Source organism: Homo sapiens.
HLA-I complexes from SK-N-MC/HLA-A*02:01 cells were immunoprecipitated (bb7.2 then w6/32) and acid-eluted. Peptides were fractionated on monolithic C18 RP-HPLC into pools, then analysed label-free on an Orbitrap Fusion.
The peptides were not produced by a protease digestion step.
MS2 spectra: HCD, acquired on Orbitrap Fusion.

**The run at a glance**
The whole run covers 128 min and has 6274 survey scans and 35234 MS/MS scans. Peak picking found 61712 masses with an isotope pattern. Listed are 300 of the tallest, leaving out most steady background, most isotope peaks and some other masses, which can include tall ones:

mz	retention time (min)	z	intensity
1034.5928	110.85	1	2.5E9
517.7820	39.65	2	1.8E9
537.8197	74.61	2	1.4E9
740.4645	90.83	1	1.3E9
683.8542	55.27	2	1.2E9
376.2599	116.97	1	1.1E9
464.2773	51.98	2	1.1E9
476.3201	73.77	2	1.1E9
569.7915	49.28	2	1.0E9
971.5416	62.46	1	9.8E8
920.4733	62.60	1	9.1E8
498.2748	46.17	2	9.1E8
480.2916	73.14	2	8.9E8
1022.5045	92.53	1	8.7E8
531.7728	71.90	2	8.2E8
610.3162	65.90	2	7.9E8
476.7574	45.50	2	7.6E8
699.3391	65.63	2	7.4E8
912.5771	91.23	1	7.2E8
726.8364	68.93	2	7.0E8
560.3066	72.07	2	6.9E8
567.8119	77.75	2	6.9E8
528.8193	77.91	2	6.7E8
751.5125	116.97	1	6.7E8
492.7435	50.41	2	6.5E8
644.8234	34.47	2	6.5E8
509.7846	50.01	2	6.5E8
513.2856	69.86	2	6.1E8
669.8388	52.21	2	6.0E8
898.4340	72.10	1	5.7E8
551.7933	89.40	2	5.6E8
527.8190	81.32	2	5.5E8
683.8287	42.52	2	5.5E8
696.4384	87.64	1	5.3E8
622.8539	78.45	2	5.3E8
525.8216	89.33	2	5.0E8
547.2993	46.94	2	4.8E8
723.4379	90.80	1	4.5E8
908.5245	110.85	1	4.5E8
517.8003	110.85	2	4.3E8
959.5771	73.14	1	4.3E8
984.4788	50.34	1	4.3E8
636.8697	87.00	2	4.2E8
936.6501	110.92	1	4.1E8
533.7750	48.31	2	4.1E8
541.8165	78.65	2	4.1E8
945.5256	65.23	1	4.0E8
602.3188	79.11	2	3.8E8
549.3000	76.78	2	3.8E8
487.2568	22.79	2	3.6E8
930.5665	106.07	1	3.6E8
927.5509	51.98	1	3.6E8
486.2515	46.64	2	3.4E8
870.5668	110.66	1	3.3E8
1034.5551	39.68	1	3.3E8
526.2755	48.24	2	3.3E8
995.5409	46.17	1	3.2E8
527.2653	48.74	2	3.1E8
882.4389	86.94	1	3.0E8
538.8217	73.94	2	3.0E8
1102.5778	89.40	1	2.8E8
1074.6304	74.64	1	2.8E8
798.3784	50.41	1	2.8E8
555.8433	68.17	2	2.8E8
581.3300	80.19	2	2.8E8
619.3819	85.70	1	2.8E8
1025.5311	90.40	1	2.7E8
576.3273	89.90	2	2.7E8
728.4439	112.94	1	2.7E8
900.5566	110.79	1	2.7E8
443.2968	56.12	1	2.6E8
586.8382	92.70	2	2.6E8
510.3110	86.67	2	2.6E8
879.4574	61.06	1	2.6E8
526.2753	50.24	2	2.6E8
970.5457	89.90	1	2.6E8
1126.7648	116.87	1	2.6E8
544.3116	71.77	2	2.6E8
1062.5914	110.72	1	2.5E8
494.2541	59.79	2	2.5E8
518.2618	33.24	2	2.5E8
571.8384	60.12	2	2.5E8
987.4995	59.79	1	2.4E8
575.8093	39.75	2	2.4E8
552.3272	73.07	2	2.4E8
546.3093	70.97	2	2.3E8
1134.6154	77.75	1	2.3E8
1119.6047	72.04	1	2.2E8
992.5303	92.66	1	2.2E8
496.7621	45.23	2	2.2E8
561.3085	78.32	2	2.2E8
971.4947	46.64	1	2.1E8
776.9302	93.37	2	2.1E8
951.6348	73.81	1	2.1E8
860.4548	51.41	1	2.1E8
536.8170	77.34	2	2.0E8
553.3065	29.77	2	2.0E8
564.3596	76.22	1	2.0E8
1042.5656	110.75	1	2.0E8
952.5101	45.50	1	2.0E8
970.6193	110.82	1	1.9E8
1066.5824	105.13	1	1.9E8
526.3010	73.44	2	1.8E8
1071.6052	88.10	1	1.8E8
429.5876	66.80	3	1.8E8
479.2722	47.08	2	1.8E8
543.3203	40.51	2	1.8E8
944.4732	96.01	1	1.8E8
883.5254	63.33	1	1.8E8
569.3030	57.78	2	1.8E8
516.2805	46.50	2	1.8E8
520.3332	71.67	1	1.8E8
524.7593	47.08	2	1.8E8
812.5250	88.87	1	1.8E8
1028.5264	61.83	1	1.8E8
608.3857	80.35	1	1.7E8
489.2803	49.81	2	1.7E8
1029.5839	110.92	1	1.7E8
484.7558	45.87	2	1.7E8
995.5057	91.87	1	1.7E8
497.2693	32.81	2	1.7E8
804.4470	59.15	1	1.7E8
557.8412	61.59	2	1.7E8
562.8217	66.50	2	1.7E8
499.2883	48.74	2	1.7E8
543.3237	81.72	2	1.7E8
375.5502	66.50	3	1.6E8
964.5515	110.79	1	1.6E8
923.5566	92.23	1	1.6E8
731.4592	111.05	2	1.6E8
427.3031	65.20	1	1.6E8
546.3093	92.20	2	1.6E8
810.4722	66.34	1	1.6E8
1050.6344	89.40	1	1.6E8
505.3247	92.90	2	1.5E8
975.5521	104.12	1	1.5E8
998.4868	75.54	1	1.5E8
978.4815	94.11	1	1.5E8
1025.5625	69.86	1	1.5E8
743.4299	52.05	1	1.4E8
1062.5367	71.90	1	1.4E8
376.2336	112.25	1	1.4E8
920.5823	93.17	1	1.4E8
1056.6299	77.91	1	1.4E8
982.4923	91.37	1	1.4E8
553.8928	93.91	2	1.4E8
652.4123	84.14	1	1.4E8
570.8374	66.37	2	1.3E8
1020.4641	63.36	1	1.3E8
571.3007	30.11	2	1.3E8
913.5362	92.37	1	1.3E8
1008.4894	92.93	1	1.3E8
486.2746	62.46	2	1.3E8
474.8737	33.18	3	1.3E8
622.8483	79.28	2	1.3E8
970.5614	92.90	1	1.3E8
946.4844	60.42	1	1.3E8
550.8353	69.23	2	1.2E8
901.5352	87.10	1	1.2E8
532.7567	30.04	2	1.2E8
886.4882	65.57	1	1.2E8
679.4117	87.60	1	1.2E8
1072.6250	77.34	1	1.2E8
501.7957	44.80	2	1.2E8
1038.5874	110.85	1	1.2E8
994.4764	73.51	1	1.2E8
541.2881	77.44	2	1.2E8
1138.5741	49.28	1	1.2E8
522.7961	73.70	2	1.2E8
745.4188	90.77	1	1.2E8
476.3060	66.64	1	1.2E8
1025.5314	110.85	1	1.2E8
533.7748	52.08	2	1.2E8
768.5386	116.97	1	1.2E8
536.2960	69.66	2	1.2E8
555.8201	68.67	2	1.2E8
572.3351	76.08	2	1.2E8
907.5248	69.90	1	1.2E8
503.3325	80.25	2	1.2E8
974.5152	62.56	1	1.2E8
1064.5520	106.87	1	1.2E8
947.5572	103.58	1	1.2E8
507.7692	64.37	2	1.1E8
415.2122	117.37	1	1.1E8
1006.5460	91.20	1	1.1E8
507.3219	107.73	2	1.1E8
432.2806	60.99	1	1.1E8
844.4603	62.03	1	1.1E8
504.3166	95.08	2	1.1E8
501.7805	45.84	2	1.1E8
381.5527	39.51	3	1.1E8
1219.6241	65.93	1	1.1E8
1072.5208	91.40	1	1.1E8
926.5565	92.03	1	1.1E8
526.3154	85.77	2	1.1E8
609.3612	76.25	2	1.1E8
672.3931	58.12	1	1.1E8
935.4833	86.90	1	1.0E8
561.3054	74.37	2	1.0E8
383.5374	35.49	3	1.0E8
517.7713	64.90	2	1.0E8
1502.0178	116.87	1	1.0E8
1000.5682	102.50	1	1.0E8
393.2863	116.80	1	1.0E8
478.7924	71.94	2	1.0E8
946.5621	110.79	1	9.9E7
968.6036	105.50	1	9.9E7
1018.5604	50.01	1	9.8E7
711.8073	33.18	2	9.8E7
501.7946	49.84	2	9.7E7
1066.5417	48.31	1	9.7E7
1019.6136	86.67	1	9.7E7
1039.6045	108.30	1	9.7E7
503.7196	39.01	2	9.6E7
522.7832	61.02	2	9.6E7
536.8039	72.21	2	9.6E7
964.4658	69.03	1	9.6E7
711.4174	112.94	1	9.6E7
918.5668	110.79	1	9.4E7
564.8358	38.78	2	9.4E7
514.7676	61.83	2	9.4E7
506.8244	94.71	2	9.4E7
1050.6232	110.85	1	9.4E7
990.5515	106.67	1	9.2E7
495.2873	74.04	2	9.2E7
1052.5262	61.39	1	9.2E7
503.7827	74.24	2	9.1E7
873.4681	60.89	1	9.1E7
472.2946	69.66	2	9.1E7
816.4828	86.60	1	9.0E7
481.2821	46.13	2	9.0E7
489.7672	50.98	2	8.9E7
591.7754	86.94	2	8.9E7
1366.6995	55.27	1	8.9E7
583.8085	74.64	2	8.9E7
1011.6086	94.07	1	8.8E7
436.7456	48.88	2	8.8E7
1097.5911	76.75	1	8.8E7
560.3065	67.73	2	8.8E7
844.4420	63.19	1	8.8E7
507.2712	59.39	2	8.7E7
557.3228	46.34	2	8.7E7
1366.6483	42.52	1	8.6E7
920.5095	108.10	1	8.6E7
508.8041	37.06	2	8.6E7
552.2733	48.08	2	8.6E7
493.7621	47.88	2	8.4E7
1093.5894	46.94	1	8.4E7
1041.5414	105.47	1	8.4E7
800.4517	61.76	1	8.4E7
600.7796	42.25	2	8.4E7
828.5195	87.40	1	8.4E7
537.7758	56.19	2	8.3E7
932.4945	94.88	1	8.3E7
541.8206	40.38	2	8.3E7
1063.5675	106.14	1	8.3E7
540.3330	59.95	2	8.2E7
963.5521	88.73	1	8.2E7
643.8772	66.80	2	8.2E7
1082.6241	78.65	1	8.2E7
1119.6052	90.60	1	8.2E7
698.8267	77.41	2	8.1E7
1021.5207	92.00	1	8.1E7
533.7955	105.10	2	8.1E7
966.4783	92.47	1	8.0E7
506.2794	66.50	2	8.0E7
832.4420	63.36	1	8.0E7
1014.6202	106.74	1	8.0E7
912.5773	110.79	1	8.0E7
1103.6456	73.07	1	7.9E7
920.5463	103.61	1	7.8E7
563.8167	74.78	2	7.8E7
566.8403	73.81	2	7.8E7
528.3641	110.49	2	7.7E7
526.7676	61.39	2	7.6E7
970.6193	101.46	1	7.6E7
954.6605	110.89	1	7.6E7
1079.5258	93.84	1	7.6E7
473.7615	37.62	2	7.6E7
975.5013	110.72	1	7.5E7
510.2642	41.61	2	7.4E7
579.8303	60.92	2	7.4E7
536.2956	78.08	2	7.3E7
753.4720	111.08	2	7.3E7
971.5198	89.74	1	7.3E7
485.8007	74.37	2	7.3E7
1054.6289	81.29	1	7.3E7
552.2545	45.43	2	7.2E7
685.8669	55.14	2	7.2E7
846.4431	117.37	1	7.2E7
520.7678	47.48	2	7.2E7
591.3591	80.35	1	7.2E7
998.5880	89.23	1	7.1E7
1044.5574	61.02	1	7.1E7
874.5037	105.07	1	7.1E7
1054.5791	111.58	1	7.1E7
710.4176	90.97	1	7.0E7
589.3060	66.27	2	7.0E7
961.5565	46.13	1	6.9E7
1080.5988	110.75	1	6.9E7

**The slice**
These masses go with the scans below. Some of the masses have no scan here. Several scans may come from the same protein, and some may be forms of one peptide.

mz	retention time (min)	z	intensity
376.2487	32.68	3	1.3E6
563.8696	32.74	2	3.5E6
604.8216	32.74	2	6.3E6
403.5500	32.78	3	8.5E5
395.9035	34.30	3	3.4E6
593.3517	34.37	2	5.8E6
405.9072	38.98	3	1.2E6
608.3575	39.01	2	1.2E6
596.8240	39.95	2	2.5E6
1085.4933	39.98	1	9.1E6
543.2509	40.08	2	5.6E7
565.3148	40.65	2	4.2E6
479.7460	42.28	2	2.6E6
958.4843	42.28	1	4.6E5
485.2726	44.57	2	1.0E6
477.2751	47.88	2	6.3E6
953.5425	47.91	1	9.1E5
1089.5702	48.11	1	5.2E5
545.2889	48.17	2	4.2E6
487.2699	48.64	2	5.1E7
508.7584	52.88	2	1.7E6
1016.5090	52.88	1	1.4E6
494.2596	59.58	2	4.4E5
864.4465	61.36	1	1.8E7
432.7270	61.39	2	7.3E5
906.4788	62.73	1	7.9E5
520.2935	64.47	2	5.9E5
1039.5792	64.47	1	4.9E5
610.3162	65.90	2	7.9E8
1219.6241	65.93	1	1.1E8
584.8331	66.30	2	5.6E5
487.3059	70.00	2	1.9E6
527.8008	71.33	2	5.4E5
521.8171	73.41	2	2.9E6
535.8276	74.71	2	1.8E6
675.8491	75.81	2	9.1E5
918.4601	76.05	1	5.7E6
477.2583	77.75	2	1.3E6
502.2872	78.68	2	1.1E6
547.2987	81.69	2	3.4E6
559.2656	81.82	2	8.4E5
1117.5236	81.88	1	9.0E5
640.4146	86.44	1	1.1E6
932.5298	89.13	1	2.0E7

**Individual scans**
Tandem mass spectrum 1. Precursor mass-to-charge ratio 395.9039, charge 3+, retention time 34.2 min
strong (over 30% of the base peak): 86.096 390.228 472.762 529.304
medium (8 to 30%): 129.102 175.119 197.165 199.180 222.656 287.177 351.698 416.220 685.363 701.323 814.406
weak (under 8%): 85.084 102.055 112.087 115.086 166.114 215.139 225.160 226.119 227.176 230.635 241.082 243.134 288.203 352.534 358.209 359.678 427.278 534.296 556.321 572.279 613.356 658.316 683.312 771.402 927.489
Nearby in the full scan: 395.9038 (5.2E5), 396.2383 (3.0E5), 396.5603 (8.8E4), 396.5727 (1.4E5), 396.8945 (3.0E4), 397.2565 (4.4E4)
What it could be:
- KLLEEERRL: 99%
From: ATP-binding cassette sub-family F member 1 (ABCF1, Q8NE71)
Fragment ions: 86.096 [imm. L/I], 102.055 [imm. E], 112.087 [imm. R-NH3], 199.180 [internal-LL-CO], 215.139 [internal-LE-CO], 222.656 [y3++], 225.160 [b2-NH3], 227.176 [internal-LL], 243.134 [internal-LE], 287.177 [y4++], 288.203 [y2], 351.698 [y5++], 390.228 [prec-NH3+++], 416.220 [y6++], 427.278 [y3-NH3], 472.762 [y7++], 529.304 [y8++], 556.321 [y4-NH3], 613.356 [b5], 685.363 [y5-NH3], 814.406 [y6-NH3], 927.489 [y7-NH3]

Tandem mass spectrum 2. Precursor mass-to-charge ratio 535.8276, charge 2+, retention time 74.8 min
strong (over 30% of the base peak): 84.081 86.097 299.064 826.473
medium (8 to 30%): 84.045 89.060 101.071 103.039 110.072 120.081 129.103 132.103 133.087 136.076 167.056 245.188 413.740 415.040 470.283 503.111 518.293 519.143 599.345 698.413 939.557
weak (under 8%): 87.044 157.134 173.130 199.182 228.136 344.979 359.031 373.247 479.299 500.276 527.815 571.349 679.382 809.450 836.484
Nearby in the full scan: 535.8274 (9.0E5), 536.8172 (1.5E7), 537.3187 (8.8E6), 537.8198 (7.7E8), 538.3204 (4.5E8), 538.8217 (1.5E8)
What it could be:
- KLEEVVQIL: 99%
From: Inosine triphosphate pyrophosphatase (ITPA, Q9BY32)
Fragment ions: 84.045 [imm. E-H2O], 84.081 [imm. K-NH3], 86.097 [imm. L/I], 101.071 [imm. Q], 132.103 [y1], 228.136 [internal-VQ], 245.188 [y2], 373.247 [y3], 413.740 [b7++], 470.283 [b8++], 500.276 [b4], 571.349 [a5], 599.345 [b5], 698.413 [b6], 809.450 [b7-NH3], 826.473 [b7], 939.557 [b8]

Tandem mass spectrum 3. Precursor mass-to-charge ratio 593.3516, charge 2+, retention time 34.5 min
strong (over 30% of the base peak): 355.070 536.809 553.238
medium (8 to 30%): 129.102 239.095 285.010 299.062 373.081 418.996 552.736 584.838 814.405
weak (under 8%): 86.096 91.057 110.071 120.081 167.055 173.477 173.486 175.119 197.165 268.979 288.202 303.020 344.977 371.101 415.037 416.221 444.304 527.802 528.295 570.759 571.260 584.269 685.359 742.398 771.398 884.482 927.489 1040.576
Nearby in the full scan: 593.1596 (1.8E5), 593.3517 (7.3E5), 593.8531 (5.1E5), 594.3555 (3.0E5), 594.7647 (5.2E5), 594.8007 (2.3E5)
What it could be: no reliable match

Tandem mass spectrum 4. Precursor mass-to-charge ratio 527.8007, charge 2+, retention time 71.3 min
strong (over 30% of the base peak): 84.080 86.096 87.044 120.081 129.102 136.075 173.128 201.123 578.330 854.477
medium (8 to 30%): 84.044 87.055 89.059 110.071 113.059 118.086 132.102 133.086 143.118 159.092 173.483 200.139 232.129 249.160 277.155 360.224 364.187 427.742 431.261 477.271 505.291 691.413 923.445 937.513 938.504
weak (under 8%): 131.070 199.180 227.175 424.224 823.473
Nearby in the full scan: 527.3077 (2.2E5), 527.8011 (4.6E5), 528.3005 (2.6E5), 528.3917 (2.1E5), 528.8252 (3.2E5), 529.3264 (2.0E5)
What it could be:
- SLYLFAKNV: 99%
From: Meiosis regulator and mRNA stability factor 1 (MARF1, Q9Y4F3)
Fragment ions: 84.080 [imm. K-NH3], 86.096 [imm. L/I], 87.055 [imm. N], 118.086 [y1], 120.081 [imm. F], 136.075 [imm. Y], 173.128 [a2], 200.139 [internal-AK], 201.123 [b2], 232.129 [y2], 249.160 [internal-LY-CO], 277.155 [internal-LY], 360.224 [y3], 364.187 [b3], 424.224 [internal-YLF], 427.742 [y7++], 431.261 [y4], 477.271 [b4], 578.330 [y5], 691.413 [y6], 823.473 [b7], 854.477 [y7], 937.513 [b8]

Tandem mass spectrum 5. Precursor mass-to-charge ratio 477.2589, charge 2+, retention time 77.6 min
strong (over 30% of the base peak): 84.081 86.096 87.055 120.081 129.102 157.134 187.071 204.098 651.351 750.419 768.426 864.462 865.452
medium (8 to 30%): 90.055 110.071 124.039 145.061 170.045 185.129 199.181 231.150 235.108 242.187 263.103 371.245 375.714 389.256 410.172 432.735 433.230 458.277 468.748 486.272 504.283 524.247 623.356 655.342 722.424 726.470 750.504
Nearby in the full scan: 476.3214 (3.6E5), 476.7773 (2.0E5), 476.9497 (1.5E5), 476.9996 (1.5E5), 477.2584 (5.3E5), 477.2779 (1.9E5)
What it could be:
- KLFDFVNA: 99%
From: FACT complex subunit SSRP1 (SSRP1, Q08945)
Fragment ions: 84.081 [imm. K-NH3], 86.096 [imm. L/I], 87.055 [imm. N], 90.055 [y1], 120.081 [imm. F], 187.071 [y2-NH3], 204.098 [y2], 235.108 [internal-FD-CO], 242.187 [b2], 263.103 [internal-FD], 371.245 [b3-H2O], 375.714 [b6++], 389.256 [b3], 410.172 [internal-FDF], 432.735 [b7++], 468.748 [prec-NH3++], 486.272 [b4-H2O], 504.283 [b4], 623.356 [a5], 651.351 [b5], 722.424 [a6], 750.419 [b6], 864.462 [b7]

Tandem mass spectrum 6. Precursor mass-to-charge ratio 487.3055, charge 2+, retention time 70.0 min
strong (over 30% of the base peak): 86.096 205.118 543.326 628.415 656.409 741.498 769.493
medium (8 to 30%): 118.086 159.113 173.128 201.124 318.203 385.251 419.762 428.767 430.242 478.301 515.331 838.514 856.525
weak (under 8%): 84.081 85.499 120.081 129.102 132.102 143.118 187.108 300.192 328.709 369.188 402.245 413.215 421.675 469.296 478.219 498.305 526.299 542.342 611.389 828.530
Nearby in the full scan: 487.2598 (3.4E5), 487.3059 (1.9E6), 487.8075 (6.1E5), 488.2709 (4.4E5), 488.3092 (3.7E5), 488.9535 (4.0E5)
What it could be:
- RTTALLLSV: 99%
From: Transmembrane protein 98 (TMEM98, Q9Y2Y6)
Fragment ions: 86.096 [imm. L/I], 118.086 [y1], 173.128 [internal-LS-CO], 187.108 [y2-H2O], 201.124 [internal-LS], 205.118 [y2], 300.192 [y3-H2O], 318.203 [y3], 328.709 [b6++], 385.251 [b7++], 402.245 [a4], 413.215 [b4-NH3], 419.762 [b8-H2O++], 428.767 [b8++], 430.242 [b4], 478.301 [prec-H2O++], 515.331 [a5], 526.299 [b5-NH3], 543.326 [b5], 628.415 [a6], 656.409 [b6], 741.498 [a7], 769.493 [b7], 828.530 [a8], 838.514 [b8-H2O], 856.525 [b8]

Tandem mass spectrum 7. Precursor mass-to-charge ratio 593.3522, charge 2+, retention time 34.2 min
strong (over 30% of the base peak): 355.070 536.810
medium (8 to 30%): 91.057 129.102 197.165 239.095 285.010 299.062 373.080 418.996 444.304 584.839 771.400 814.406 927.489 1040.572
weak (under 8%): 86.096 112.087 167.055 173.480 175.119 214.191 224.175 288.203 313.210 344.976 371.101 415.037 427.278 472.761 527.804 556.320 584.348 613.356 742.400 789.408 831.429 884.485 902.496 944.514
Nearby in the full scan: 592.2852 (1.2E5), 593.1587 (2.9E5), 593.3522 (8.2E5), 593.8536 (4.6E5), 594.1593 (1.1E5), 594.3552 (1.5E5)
What it could be: unassigned

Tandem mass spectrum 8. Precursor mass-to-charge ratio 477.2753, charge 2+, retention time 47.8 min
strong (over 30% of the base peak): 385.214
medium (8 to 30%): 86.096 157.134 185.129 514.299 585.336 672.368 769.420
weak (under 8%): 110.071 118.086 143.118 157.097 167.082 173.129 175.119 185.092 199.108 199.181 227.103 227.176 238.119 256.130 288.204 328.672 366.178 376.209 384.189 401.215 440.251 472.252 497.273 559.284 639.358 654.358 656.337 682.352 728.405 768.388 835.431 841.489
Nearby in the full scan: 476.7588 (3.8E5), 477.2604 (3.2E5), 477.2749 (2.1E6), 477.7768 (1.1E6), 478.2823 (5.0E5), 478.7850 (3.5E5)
What it could be:
- ALPSAPERL: 99%
From: Prolyl hydroxylase EGLN2 (EGLN2, Q96KS0)
Fragment ions: 86.096 [imm. L/I], 157.097 [internal-PS-CO], 157.134 [a2], 167.082 [internal-PS-H2O], 185.092 [internal-PS], 185.129 [b2], 199.108 [internal-PE-CO], 227.103 [internal-PE], 238.119 [internal-PSA-H2O], 256.130 [internal-PSA], 288.204 [y2], 376.209 [y7-H2O++], 385.214 [y7++], 440.251 [b5], 497.273 [y4-NH3], 514.299 [y4], 585.336 [y5], 654.358 [y6-H2O], 672.368 [y6], 769.420 [y7]

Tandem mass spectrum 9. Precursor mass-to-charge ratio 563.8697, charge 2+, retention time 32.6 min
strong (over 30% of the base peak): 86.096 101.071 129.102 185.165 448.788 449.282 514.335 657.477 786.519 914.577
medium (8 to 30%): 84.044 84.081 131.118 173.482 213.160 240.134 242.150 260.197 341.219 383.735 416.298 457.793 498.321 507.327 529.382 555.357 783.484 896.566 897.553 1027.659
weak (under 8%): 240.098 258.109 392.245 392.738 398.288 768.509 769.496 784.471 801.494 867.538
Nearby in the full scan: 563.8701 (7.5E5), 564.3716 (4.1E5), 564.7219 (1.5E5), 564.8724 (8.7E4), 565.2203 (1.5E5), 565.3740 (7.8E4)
What it could be:
- VLQEKLRKL: 99%
From: E3 ubiquitin-protein ligase MYLIP (MYLIP, Q8WY64)
Fragment ions: 84.044 [imm. E-H2O], 84.081 [imm. K-NH3], 86.096 [imm. L/I], 101.071 [imm. Q], 185.165 [a2], 213.160 [b2], 240.098 [internal-QE-H2O], 242.150 [internal-LQ], 258.109 [internal-QE], 260.197 [y2], 341.219 [b3], 398.288 [y3-H2O], 416.298 [y3], 448.788 [y7-H2O++], 449.282 [y7-NH3++], 457.793 [y7++], 498.321 [b8++], 514.335 [y8++], 529.382 [y4], 555.357 [prec-NH3++], 657.477 [y5], 768.509 [y6-H2O], 769.496 [y6-NH3], 786.519 [y6], 867.538 [b7], 896.566 [y7-H2O], 897.553 [y7-NH3], 914.577 [y7], 1027.659 [y8]

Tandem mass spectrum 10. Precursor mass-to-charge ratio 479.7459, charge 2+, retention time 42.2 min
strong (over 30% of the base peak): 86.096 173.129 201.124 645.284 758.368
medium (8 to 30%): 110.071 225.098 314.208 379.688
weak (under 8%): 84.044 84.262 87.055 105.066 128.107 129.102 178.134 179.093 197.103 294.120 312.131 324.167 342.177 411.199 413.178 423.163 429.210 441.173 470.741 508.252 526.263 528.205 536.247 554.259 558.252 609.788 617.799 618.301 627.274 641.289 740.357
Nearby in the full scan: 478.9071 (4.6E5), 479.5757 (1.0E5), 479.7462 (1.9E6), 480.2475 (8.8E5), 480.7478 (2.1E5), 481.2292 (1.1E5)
What it could be:
- SILSESHSV: 99%
From: Pro-neuregulin-1, membrane-bound isoform (NRG1, Q02297)
Fragment ions: 84.044 [imm. E-H2O], 86.096 [imm. L/I], 110.071 [imm. H], 173.129 [a2], 197.103 [internal-SH-CO], 201.124 [b2], 225.098 [internal-SH], 294.120 [internal-SHS-H2O], 312.131 [internal-SHS], 314.208 [b3], 324.167 [y3-H2O], 342.177 [y3], 379.688 [y7++], 411.199 [y4-H2O], 429.210 [y4], 441.173 [internal-SESH], 470.741 [prec-H2O++], 558.252 [y5], 627.274 [y6-H2O], 645.284 [y6], 740.357 [y7-H2O], 758.368 [y7]

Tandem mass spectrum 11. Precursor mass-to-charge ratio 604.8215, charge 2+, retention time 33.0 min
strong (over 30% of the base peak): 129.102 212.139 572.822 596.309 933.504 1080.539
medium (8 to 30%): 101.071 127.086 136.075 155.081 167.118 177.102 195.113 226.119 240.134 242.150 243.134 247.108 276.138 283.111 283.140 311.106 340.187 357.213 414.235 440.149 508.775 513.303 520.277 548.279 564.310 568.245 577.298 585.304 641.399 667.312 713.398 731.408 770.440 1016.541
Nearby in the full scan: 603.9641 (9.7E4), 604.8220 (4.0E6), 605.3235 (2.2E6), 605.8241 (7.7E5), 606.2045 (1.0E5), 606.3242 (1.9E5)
What it could be:
- KM(+15.99)YEKVGPQL: 99%
From: ATPase MORC2 (MORC2, Q9Y6X9)
Fragment ions: 101.071 [imm. Q], 136.075 [imm. Y], 212.139 [b2-CH4SO], 242.150 [y2-H2O], 243.134 [y2-NH3], 276.138 [b2], 283.140 [internal-GPQ], 340.187 [y3-NH3], 357.213 [y3], 414.235 [y4], 440.149 [internal-M(+15.99)YE], 513.303 [y5], 520.277 [internal-YEKV], 568.245 [b4], 572.822 [prec-CH4SO++], 596.309 [prec-NH3++], 641.399 [y6], 731.408 [b6-CH4SO], 770.440 [y7], 933.504 [y8], 1016.541 [y9-CH4SO], 1080.539 [y9]

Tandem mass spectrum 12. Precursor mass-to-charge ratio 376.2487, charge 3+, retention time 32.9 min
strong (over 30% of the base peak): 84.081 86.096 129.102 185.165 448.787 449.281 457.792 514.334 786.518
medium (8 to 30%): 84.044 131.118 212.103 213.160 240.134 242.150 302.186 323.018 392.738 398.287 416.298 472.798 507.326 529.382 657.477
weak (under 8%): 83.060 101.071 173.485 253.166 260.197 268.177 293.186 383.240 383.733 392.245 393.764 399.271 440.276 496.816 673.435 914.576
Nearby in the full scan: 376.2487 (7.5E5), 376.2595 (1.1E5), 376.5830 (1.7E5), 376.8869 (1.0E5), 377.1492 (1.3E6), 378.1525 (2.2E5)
The same neutral mass as scan 9, at another charge and at about the same time. Shared peaks include that scan's y2, y3, y4, y5, y6, y7, y7++ and y8++.
What it could be:
- VLQEKLRKL: 99%
From: E3 ubiquitin-protein ligase MYLIP (MYLIP, Q8WY64)
Fragment ions: 84.044 [imm. E-H2O], 84.081 [imm. K-NH3], 86.096 [imm. L/I], 101.071 [imm. Q], 185.165 [a2], 213.160 [b2], 242.150 [internal-LQ], 260.197 [y2], 393.764 [y6++], 398.287 [y3-H2O], 399.271 [y3-NH3], 416.298 [y3], 448.787 [y7-H2O++], 449.281 [y7-NH3++], 457.792 [y7++], 514.334 [y8++], 529.382 [y4], 657.477 [y5], 786.518 [y6], 914.576 [y7]

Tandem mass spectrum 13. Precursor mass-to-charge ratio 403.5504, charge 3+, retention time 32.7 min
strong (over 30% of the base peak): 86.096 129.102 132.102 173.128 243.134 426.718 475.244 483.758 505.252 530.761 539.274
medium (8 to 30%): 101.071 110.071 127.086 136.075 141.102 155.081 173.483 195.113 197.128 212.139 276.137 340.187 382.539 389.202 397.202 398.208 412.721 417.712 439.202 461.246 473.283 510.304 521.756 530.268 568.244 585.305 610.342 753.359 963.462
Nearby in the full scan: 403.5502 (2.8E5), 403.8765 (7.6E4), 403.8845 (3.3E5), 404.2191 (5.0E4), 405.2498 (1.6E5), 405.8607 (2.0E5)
What it could be:
- KM(+15.99)YEKVGPQL: 99%
From: ATPase MORC2 (MORC2, Q9Y6X9)
Fragment ions: 86.096 [imm. L/I], 101.071 [imm. Q], 127.086 [internal-GP-CO], 132.102 [y1], 136.075 [imm. Y], 155.081 [internal-GP], 212.139 [b2-CH4SO], 243.134 [y2-NH3], 276.137 [b2], 340.187 [y3-NH3], 389.202 [b6-H2O++], 398.208 [b6++], 417.712 [b7-H2O++], 426.718 [b7++], 439.202 [b3], 475.244 [b8++], 530.268 [b9-H2O++], 530.761 [b9-NH3++], 539.274 [b9++], 568.244 [b4]

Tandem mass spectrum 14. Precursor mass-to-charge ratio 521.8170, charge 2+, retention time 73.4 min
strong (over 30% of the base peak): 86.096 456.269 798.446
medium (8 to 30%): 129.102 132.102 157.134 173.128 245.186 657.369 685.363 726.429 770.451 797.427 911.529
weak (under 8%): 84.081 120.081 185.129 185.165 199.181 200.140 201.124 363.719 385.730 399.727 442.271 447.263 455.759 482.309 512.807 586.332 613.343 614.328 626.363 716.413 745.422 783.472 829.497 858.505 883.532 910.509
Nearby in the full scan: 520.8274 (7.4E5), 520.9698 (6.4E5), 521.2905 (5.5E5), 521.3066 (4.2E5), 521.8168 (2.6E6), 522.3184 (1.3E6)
What it could be:
- TLRDGAALLL: 90%
From: TAF6-like RNA polymerase II p300/CBP-associated factor-associated factor 65 kDa subunit 6L (TAF6L, Q9Y6J9)
Fragment ions: 86.096 [imm. L/I], 132.102 [y1], 157.134 [internal-AL-CO], 185.129 [internal-AL], 245.186 [y2], 399.727 [b8++], 447.263 [b9-H2O++], 456.269 [b9++], 512.807 [prec-H2O++], 586.332 [a6], 614.328 [b6], 657.369 [a7], 685.363 [b7], 770.451 [a8], 798.446 [b8], 883.532 [a9], 911.529 [b9]

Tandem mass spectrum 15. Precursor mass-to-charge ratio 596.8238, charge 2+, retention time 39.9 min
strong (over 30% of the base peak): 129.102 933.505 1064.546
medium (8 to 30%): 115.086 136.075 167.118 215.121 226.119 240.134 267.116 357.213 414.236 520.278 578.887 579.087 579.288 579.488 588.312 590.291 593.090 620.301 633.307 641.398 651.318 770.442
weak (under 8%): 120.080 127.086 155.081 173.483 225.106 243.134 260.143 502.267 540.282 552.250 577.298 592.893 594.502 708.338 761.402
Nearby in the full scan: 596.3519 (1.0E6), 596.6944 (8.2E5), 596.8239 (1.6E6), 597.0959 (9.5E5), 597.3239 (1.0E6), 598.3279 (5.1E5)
Compared with scan 11, the neutral mass is about 16.00 Da lighter. Recurring here: scan 11's y3, y4, y6, y7 and y8. Moved by the same mass: scan 11's b2 to 260.143, b4 to 552.250, y9 to 1064.546.
What it could be:
- KMYEKVGPQL: 98%
From: ATPase MORC2 (MORC2, Q9Y6X9)
Fragment ions: 136.075 [imm. Y], 243.134 [y2-NH3], 260.143 [b2], 357.213 [y3], 414.236 [y4], 520.278 [internal-YEKV], 552.250 [b4], 588.312 [prec-NH3++], 641.398 [y6], 761.402 [b6-H2O], 770.442 [y7], 933.505 [y8], 1064.546 [y9]

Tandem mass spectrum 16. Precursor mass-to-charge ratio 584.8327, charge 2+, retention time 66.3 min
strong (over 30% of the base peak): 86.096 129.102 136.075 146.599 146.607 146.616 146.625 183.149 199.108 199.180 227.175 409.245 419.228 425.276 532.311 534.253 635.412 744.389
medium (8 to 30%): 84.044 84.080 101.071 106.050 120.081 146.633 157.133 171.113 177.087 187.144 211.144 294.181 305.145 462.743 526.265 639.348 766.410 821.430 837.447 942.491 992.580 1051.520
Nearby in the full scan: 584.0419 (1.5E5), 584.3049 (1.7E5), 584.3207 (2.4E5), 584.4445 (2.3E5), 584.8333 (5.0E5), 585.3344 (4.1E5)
What it could be:
- LLPTPITQQAS: 99%
From: Protein PRRC1 (PRRC1, Q96M27)
Fragment ions: 84.044 [imm. Q-NH3], 86.096 [imm. L/I], 101.071 [imm. Q], 106.050 [y1], 177.087 [y2], 199.180 [a2], 227.175 [b2], 305.145 [y3], 409.245 [internal-LPTP], 425.276 [b4], 534.253 [y5], 635.412 [b6], 639.348 [internal-PITQQA], 744.389 [y7], 942.491 [y9], 992.580 [b9]

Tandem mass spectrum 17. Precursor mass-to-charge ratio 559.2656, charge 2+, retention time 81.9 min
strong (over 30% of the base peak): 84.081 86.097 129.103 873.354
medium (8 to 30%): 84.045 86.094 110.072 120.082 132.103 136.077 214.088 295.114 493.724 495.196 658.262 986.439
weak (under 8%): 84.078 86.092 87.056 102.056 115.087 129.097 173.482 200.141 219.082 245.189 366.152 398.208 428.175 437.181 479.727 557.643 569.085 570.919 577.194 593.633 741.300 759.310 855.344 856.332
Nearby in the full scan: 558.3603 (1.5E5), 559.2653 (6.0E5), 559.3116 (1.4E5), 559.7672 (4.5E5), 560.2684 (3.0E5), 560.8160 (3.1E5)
What it could be:
- FM(+15.99)AEYTNII: 99%
From: NADH-ubiquinone oxidoreductase chain 1 (MT-ND1, P03886)
Fragment ions: 84.045 [imm. E-H2O], 86.097 [imm. L/I], 87.056 [imm. N], 102.056 [imm. E], 120.082 [imm. F], 132.103 [y1], 136.077 [imm. Y], 219.082 [internal-M(+15.99)A], 245.189 [y2], 295.114 [b2], 366.152 [b3], 495.196 [b4], 658.262 [b5], 741.300 [b6-H2O], 759.310 [b6], 855.344 [b7-H2O], 856.332 [b7-NH3], 873.354 [b7], 986.439 [b8]

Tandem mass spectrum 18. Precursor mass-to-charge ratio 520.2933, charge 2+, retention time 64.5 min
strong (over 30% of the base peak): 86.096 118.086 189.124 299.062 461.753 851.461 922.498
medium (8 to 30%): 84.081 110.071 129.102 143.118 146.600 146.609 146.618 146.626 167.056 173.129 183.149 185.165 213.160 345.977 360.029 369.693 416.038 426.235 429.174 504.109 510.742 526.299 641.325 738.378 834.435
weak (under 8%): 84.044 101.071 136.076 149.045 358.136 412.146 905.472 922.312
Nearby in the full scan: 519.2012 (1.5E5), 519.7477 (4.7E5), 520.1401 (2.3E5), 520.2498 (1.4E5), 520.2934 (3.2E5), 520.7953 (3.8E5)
What it could be:
- VIANQDPIAV: 99%
From: Pro-neuregulin-1, membrane-bound isoform (NRG1, Q02297)
Fragment ions: 84.044 [imm. Q-NH3], 86.096 [imm. L/I], 101.071 [imm. Q], 118.086 [y1], 185.165 [a2], 189.124 [y2], 213.160 [b2], 358.136 [internal-NQD], 429.174 [internal-ANQD], 526.299 [b5], 641.325 [b6], 738.378 [b7], 834.435 [b8-NH3], 851.461 [b8], 905.472 [b9-NH3], 922.498 [b9]

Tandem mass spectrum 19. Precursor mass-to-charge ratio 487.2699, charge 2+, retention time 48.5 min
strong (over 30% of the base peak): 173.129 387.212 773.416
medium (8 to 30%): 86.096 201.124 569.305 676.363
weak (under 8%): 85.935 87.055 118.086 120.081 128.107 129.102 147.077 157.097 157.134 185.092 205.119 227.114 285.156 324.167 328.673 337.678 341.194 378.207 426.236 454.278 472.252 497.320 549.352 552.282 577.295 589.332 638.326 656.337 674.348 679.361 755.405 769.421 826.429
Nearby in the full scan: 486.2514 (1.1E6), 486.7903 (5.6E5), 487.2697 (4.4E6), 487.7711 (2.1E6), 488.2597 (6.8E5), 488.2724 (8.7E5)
What it could be:
- SLPSRLDSV: 80%
- SLPSRDLSV: 15%
The peaks leave doubt about the order of one residue pair.
From: Ankyrin repeat and IBR domain-containing protein 1 (ANKIB1, Q9P2G1), if the peptide is right
Fragment ions (best match): 86.096 [imm. L/I], 118.086 [y1], 157.097 [internal-PS-CO], 173.129 [a2], 185.092 [internal-PS], 201.124 [b2], 205.119 [y2], 341.194 [internal-PSR], 378.207 [y7-H2O++], 387.212 [y7++], 454.278 [internal-LPSR], 472.252 [internal-SRLD], 569.305 [internal-PSRLD], 589.332 [y5], 656.337 [internal-PSRLDS], 676.363 [y6], 755.405 [y7-H2O], 769.421 [b7], 773.416 [y7]

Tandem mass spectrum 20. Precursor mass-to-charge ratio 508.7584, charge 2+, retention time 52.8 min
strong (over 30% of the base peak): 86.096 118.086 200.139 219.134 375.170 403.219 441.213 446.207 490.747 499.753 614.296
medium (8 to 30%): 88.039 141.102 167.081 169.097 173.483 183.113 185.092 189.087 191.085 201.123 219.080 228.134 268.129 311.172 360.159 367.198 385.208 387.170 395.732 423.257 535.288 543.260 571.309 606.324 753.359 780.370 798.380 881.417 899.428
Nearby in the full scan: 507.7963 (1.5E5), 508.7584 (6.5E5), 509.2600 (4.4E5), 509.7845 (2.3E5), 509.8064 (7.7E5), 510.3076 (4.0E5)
What it could be:
- NLM(+15.99)APAPSTV: 99%
From: Krueppel-like factor 10 (KLF10, Q13118)
Fragment ions: 86.096 [imm. L/I], 118.086 [y1], 141.102 [internal-AP-CO], 167.081 [internal-PS-H2O], 169.097 [internal-AP], 185.092 [internal-PS], 189.087 [internal-ST], 191.085 [internal-M(+15.99)A-CO], 200.139 [a2], 201.123 [y2-H2O], 219.080 [internal-M(+15.99)A], 219.134 [y2], 228.134 [b2], 311.172 [b3-CH4SO], 375.170 [b3], 385.208 [y4-H2O], 387.170 [internal-M(+15.99)APA], 403.219 [y4], 446.207 [b4], 499.753 [prec-H2O++], 543.260 [b5], 571.309 [y6], 614.296 [b6], 780.370 [b8-H2O], 798.380 [b8], 881.417 [b9-H2O], 899.428 [b9]

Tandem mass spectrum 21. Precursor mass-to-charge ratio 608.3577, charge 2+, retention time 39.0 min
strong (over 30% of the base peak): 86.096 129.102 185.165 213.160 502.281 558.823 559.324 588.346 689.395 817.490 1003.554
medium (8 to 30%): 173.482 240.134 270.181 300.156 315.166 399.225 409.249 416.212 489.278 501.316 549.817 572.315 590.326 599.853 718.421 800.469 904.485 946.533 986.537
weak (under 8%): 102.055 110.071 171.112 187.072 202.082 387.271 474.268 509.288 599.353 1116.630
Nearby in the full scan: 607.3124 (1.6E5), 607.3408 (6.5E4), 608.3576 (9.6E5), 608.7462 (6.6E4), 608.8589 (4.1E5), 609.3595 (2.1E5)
What it could be:
- VLGEKTSNLRV: 99%
From: Structural maintenance of chromosomes protein 1A (SMC1A, Q14683)
Fragment ions: 86.096 [imm. L/I], 102.055 [imm. E], 171.112 [internal-LG], 185.165 [a2], 187.072 [internal-GE], 202.082 [internal-SN], 213.160 [b2], 270.181 [b3], 300.156 [internal-LGE], 315.166 [internal-GEK], 387.271 [y3], 399.225 [b4], 409.249 [y7++], 416.212 [internal-GEKT], 501.316 [y4], 502.281 [y9++], 549.817 [b10++], 558.823 [y10++], 559.324 [y10++ M+1], 588.346 [y5], 599.353 [prec-H2O++], 689.395 [y6], 800.469 [y7-NH3], 817.490 [y7], 946.533 [y8], 1003.554 [y9], 1116.630 [y10]

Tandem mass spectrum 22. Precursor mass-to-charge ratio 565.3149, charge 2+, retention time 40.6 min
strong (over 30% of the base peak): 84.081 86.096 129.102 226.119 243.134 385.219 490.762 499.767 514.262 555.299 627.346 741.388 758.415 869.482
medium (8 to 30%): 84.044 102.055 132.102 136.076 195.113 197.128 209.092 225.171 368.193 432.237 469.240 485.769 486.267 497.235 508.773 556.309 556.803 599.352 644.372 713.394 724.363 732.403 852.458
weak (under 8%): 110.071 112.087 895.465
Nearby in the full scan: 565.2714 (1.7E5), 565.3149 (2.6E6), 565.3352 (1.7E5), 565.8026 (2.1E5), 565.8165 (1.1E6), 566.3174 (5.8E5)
What it could be:
- RIDEINKEL: 99%
From: Structural maintenance of chromosomes protein 1A (SMC1A, Q14683)
Fragment ions: 84.044 [imm. E-H2O], 84.081 [imm. K-NH3], 86.096 [imm. L/I], 102.055 [imm. E], 112.087 [imm. R-NH3], 132.102 [y1], 243.134 [y2-H2O], 368.193 [b3-NH3], 385.219 [b3], 486.267 [a4], 490.762 [b8-H2O++], 497.235 [b4-NH3], 499.767 [b8++], 514.262 [b4], 556.309 [prec-H2O++], 556.803 [prec-NH3++], 599.352 [a5], 627.346 [b5], 713.394 [a6], 724.363 [b6-NH3], 741.388 [b6], 852.458 [b7-NH3], 869.482 [b7]

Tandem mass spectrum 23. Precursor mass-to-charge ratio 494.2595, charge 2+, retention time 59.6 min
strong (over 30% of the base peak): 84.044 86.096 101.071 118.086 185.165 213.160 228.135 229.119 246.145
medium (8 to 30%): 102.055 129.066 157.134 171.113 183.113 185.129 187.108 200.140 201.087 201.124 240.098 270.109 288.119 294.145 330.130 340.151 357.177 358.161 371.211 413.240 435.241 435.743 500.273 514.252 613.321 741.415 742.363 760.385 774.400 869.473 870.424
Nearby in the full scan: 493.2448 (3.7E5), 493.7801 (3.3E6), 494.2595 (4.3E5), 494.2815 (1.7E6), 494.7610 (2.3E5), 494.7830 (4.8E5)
What it could be:
- NLEAAAATQV: 55%
- NLTGLNEQV: 20%
More than one peptide fits the precursor and some of the fragments.
Fragment ions (best match): 84.044 [imm. E-H2O], 86.096 [imm. L/I], 101.071 [imm. Q], 102.055 [imm. E], 118.086 [y1], 200.140 [a2], 201.087 [internal-EA], 228.135 [b2], 229.119 [y2-NH3], 246.145 [y2], 340.151 [b3-NH3], 357.177 [b3], 760.385 [y8], 870.424 [b9]
Probable second peptide in the scan: IVAESLQQV (2+, m/z 493.78): 213.160 [b2], 413.240 [b4], 500.273 [b5], 741.415 [b7], 774.400 [y7], 869.473 [b8]

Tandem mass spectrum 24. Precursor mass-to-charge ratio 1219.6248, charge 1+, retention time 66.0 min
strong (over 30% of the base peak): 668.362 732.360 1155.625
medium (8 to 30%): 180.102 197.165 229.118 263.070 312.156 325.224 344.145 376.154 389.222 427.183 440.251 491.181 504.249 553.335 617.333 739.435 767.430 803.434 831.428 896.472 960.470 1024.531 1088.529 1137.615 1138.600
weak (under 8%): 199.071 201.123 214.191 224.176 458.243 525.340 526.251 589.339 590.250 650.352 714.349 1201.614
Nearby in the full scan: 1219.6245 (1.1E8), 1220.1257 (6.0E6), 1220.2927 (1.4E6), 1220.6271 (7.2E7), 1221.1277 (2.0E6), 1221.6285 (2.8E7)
What it could be:
- KLM(+15.99)DLDVEQL: 99%
From: Proliferating cell nuclear antigen (PCNA, P12004)
Fragment ions: 214.191 [a2], 325.224 [b3-CH4SO], 344.145 [internal-DLD], 376.154 [internal-LM(+15.99)D], 389.222 [b3], 440.251 [b4-CH4SO], 491.181 [internal-M(+15.99)DLD], 504.249 [b4], 553.335 [b5-CH4SO], 589.339 [a5], 617.333 [b5], 668.362 [b6-CH4SO], 714.349 [b6-H2O], 732.360 [b6], 767.430 [b7-CH4SO], 803.434 [a7], 831.428 [b7], 896.472 [b8-CH4SO], 960.470 [b8], 1024.531 [b9-CH4SO], 1088.529 [b9], 1155.625 [prec-CH4SO], 1201.614 [prec-H2O]

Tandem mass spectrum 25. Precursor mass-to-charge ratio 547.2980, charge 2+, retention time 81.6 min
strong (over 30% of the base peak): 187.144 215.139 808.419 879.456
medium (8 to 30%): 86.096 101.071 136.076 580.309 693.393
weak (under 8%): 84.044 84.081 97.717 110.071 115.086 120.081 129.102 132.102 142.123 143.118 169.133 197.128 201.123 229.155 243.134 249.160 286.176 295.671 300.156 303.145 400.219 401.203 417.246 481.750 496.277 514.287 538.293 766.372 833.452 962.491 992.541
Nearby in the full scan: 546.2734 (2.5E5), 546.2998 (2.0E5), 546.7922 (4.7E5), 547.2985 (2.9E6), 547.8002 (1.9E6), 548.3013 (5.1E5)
What it could be:
- TLADIYREL: 99%
From: TAF6-like RNA polymerase II p300/CBP-associated factor-associated factor 65 kDa subunit 6L (TAF6L, Q9Y6J9)
Fragment ions: 84.044 [imm. E-H2O], 86.096 [imm. L/I], 132.102 [y1], 136.076 [imm. Y], 187.144 [a2], 197.128 [b2-H2O], 215.139 [b2], 243.134 [y2-H2O], 286.176 [b3], 300.156 [internal-LAD], 400.219 [y3-NH3], 401.203 [b4], 417.246 [y3], 481.750 [b8++], 496.277 [b5-H2O], 514.287 [b5], 538.293 [prec-H2O++], 580.309 [y4], 693.393 [y5], 808.419 [y6], 833.452 [b7], 879.456 [y7], 962.491 [b8], 992.541 [y8]

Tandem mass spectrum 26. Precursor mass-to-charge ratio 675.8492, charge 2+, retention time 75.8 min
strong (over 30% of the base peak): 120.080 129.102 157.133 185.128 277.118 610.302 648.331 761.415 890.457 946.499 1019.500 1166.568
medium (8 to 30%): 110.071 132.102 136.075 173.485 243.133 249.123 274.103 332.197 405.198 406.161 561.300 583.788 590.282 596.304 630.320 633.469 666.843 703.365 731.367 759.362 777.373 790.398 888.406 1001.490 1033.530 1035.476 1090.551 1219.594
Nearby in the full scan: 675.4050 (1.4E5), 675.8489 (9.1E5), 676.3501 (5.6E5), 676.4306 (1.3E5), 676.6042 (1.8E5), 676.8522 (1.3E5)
What it could be:
- ALFEEISRSGEL: 99%
From: Structural maintenance of chromosomes protein 1A (SMC1A, Q14683)
Fragment ions: 120.080 [imm. F], 132.102 [y1], 157.133 [a2], 185.128 [b2], 243.133 [y2-H2O], 249.123 [internal-FE-CO], 274.103 [internal-SGE], 277.118 [internal-FE], 332.197 [b3], 405.198 [y4], 406.161 [internal-FEE], 561.300 [y5], 583.788 [y10++], 590.282 [b5], 610.302 [b11++], 630.320 [y6-H2O], 648.331 [y6], 666.843 [prec-H2O++], 703.365 [b6], 761.415 [y7], 790.398 [b7], 890.457 [y8], 946.499 [b8], 1001.490 [y9-H2O], 1019.500 [y9], 1033.530 [b9], 1090.551 [b10], 1166.568 [y10], 1219.594 [b11]

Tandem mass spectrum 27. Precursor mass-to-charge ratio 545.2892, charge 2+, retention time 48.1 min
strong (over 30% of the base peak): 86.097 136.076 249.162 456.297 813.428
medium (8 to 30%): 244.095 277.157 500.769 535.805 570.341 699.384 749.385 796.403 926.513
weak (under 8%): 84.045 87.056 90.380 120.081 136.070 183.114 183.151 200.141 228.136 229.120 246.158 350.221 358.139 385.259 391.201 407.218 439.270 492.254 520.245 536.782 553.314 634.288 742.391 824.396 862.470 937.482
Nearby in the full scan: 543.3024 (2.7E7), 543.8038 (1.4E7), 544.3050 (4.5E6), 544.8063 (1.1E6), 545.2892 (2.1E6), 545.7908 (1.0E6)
What it could be:
- YLNENPLRA: 99%
From: Serine/threonine-protein kinase PAK 1 (PAK1, Q13153) (or a close relative)
Fragment ions: 84.045 [imm. E-H2O], 86.097 [imm. L/I], 87.056 [imm. N], 136.076 [imm. Y], 200.141 [internal-LN-CO], 228.136 [internal-LN], 244.095 [internal-NE], 246.158 [y2], 249.162 [a2], 277.157 [b2], 358.139 [internal-NEN], 391.201 [b3], 407.218 [y7++], 439.270 [y4-NH3], 456.297 [y4], 492.254 [b8-NH3++], 500.769 [b8++], 520.245 [b4], 536.782 [prec-NH3++], 553.314 [y5-NH3], 570.341 [y5], 634.288 [b5], 699.384 [y6], 796.403 [y7-NH3], 813.428 [y7], 926.513 [y8]

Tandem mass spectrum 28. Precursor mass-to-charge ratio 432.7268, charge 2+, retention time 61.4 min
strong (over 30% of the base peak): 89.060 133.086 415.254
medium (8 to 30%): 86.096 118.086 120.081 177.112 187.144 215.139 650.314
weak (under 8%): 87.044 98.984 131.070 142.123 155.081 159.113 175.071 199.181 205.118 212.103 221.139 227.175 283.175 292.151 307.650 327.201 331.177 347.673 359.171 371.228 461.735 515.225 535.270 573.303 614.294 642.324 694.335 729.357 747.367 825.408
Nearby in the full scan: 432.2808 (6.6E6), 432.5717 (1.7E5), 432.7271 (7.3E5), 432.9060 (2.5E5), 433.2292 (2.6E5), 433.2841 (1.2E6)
What it could be:
- ITPGGFSSV: 99%
From: Splicing factor 3B subunit 2 (SF3B2, Q13435)
Fragment ions: 86.096 [imm. L/I], 118.086 [y1], 120.081 [imm. F], 187.144 [a2], 205.118 [y2], 212.103 [internal-PGG], 215.139 [b2], 292.151 [y3], 359.171 [internal-PGGF], 573.303 [b6], 642.324 [b7-H2O], 650.314 [y7], 729.357 [b8-H2O], 747.367 [b8]

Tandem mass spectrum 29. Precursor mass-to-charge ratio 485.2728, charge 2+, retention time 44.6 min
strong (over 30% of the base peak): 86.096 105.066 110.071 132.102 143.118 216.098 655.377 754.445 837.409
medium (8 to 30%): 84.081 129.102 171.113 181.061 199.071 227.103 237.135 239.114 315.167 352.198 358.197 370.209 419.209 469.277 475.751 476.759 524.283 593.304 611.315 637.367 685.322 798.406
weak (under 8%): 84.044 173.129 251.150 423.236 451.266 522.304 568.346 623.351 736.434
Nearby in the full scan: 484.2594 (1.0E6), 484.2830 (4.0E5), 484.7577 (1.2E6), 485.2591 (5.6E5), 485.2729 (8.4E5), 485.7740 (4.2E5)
What it could be:
- SQVSVVHTL: 99%
From: SPRY domain-containing protein 4 (SPRYD4, Q8WW59)
Fragment ions: 84.044 [imm. Q-NH3], 86.096 [imm. L/I], 110.071 [imm. H], 132.102 [y1], 199.071 [b2-NH3], 216.098 [b2], 237.135 [internal-VH], 239.114 [internal-HT], 315.167 [b3], 352.198 [y3-H2O], 370.209 [y3], 423.236 [internal-SVVH], 451.266 [y4-H2O], 469.277 [y4], 476.759 [prec-NH3++], 568.346 [y5], 637.367 [y6-H2O], 655.377 [y6], 736.434 [y7-H2O], 754.445 [y7]

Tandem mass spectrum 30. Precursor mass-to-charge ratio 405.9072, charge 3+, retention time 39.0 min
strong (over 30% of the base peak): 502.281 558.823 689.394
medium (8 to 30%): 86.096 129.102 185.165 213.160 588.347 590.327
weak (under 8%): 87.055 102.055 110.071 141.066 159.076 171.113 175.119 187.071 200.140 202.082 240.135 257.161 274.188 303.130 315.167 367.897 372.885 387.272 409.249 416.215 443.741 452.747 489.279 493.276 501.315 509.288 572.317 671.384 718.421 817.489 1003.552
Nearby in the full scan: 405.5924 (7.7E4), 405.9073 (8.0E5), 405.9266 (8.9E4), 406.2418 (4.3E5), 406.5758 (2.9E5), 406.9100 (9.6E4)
Same neutral mass as scan 21, in a different charge state and at about the same time. Shared peaks include that scan's y4, y5, y6, y7, y7++, y9, y9++ and y10++.
What it could be:
- VLGEKTSNLRV: 99%
From: Structural maintenance of chromosomes protein 1A (SMC1A, Q14683)
Fragment ions: 86.096 [imm. L/I], 87.055 [imm. N], 102.055 [imm. E], 159.076 [internal-GE-CO], 171.113 [internal-LG], 185.165 [a2], 187.071 [internal-GE], 202.082 [internal-SN], 213.160 [b2], 257.161 [y2-NH3], 274.188 [y2], 303.130 [internal-TSN], 315.167 [internal-GEK], 372.885 [y10+++], 387.272 [y3], 409.249 [y7++], 416.215 [internal-GEKT], 493.276 [y9-H2O++], 501.315 [y4], 502.281 [y9++], 558.823 [y10++], 588.347 [y5], 671.384 [y6-H2O], 689.394 [y6], 817.489 [y7], 1003.552 [y9]

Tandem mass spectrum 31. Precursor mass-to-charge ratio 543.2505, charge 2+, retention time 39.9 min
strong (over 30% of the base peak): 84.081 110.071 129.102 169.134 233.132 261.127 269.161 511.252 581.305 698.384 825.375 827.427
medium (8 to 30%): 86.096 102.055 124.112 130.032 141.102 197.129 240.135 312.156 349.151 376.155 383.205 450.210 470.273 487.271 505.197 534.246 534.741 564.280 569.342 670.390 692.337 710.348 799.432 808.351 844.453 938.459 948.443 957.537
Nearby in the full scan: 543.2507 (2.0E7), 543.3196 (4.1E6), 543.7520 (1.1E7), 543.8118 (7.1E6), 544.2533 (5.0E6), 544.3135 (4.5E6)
What it could be:
- M(+15.99)LDEPTNHL: 99%
From: ATP-binding cassette sub-family F member 1 (ABCF1, Q8NE71)
Fragment ions: 86.096 [imm. L/I], 102.055 [imm. E], 110.071 [imm. H], 197.129 [b2-CH4SO], 233.132 [a2], 261.127 [b2], 269.161 [y2], 312.156 [b3-CH4SO], 376.155 [b3], 383.205 [y3], 450.210 [internal-PTNH], 505.197 [b4], 511.252 [prec-CH4SO++], 534.246 [prec-H2O++], 534.741 [prec-NH3++], 564.280 [y5-NH3], 581.305 [y5], 692.337 [y6-H2O], 710.348 [y6], 808.351 [y7-NH3], 825.375 [y7], 938.459 [y8]
Probable second peptide in the scan: RLAEVEEKL (2+, m/z 543.81): 470.273 [b4], 569.342 [b5], 698.384 [b6], 827.427 [b7]

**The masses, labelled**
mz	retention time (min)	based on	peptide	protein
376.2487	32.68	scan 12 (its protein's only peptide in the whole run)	VLQEKLRKL	MYLIP (rests on one peptide)
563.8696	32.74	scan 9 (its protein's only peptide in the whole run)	VLQEKLRKL	MYLIP (rests on one peptide)
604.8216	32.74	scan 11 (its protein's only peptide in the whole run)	KM(+15.99)YEKVGPQL	MORC2 (rests on one peptide)
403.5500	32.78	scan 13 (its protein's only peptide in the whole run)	KM(+15.99)YEKVGPQL	MORC2 (rests on one peptide)
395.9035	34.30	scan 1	KLLEEERRL	ABCF1
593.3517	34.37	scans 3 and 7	unknown	-
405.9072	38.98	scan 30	VLGEKTSNLRV	SMC1A
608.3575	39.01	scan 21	VLGEKTSNLRV	SMC1A
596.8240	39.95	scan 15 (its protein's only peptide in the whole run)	KMYEKVGPQL	MORC2 (rests on one peptide)
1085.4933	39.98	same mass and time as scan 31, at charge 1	M(+15.99)LDEPTNHL	ABCF1
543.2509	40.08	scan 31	M(+15.99)LDEPTNHL	ABCF1
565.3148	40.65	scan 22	RIDEINKEL	SMC1A
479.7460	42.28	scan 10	SILSESHSV	NRG1
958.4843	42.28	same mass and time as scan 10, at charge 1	SILSESHSV	NRG1
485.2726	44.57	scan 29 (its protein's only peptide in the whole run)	SQVSVVHTL	SPRYD4 (rests on one peptide)
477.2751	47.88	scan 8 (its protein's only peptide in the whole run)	ALPSAPERL	EGLN2 (rests on one peptide)
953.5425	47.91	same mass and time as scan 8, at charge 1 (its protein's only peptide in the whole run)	ALPSAPERL	EGLN2 (rests on one peptide)
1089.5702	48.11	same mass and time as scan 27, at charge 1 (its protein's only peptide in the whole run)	YLNENPLRA	PAK1 (or a close relative) (rests on one peptide)
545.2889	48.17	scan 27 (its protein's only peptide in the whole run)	YLNENPLRA	PAK1 (or a close relative) (rests on one peptide)
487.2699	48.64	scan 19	SLPSRLDSV (uncertain)	ANKIB1, if the peptide is right
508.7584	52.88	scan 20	NLM(+15.99)APAPSTV	KLF10
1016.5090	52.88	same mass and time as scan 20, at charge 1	NLM(+15.99)APAPSTV	KLF10
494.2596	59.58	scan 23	NLEAAAATQV (uncertain)	-
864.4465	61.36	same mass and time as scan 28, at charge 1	ITPGGFSSV	SF3B2
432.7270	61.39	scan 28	ITPGGFSSV	SF3B2
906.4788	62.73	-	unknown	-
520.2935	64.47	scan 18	VIANQDPIAV	NRG1
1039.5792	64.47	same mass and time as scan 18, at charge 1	VIANQDPIAV	NRG1
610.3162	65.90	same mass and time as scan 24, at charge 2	KLM(+15.99)DLDVEQL	PCNA
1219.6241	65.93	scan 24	KLM(+15.99)DLDVEQL	PCNA
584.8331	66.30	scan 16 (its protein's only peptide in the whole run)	LLPTPITQQAS	PRRC1 (rests on one peptide)
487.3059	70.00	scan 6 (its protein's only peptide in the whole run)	RTTALLLSV	TMEM98 (rests on one peptide)
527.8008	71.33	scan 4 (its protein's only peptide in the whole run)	SLYLFAKNV	MARF1 (rests on one peptide)
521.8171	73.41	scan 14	TLRDGAALLL	TAF6L
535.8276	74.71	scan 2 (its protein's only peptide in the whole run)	KLEEVVQIL	ITPA (rests on one peptide)
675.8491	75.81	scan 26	ALFEEISRSGEL	SMC1A
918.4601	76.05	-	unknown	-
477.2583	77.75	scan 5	KLFDFVNA	SSRP1
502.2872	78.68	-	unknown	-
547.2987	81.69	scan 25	TLADIYREL	TAF6L
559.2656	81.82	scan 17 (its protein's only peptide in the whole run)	FM(+15.99)AEYTNII	MT-ND1 (rests on one peptide)
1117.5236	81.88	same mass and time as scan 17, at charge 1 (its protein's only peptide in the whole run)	FM(+15.99)AEYTNII	MT-ND1 (rests on one peptide)
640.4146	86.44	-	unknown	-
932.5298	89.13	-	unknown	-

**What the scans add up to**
- Scans 1 and 31: 2 peptides of ATP-binding cassette sub-family F member 1 (ABCF1, Q8NE71). These scans cover residues 389-397 and 474-482 of its 845 residues.
- Scans 10 and 18: 2 peptides of Pro-neuregulin-1, membrane-bound isoform (NRG1, Q02297). These scans cover residues 362-370 and 631-640 of its 640 residues.
- Scans 14 and 25: 2 peptides of TAF6-like RNA polymerase II p300/CBP-associated factor-associated factor 65 kDa subunit 6L (TAF6L, Q9Y6J9). These scans cover residues 262-271 and 436-444 of its 622 residues.
- Scans 21, 22, 26 and 30: 3 peptides of Structural maintenance of chromosomes protein 1A (SMC1A, Q14683). These scans cover residues 48-58, 153-164 and 469-477 of its 1233 residues.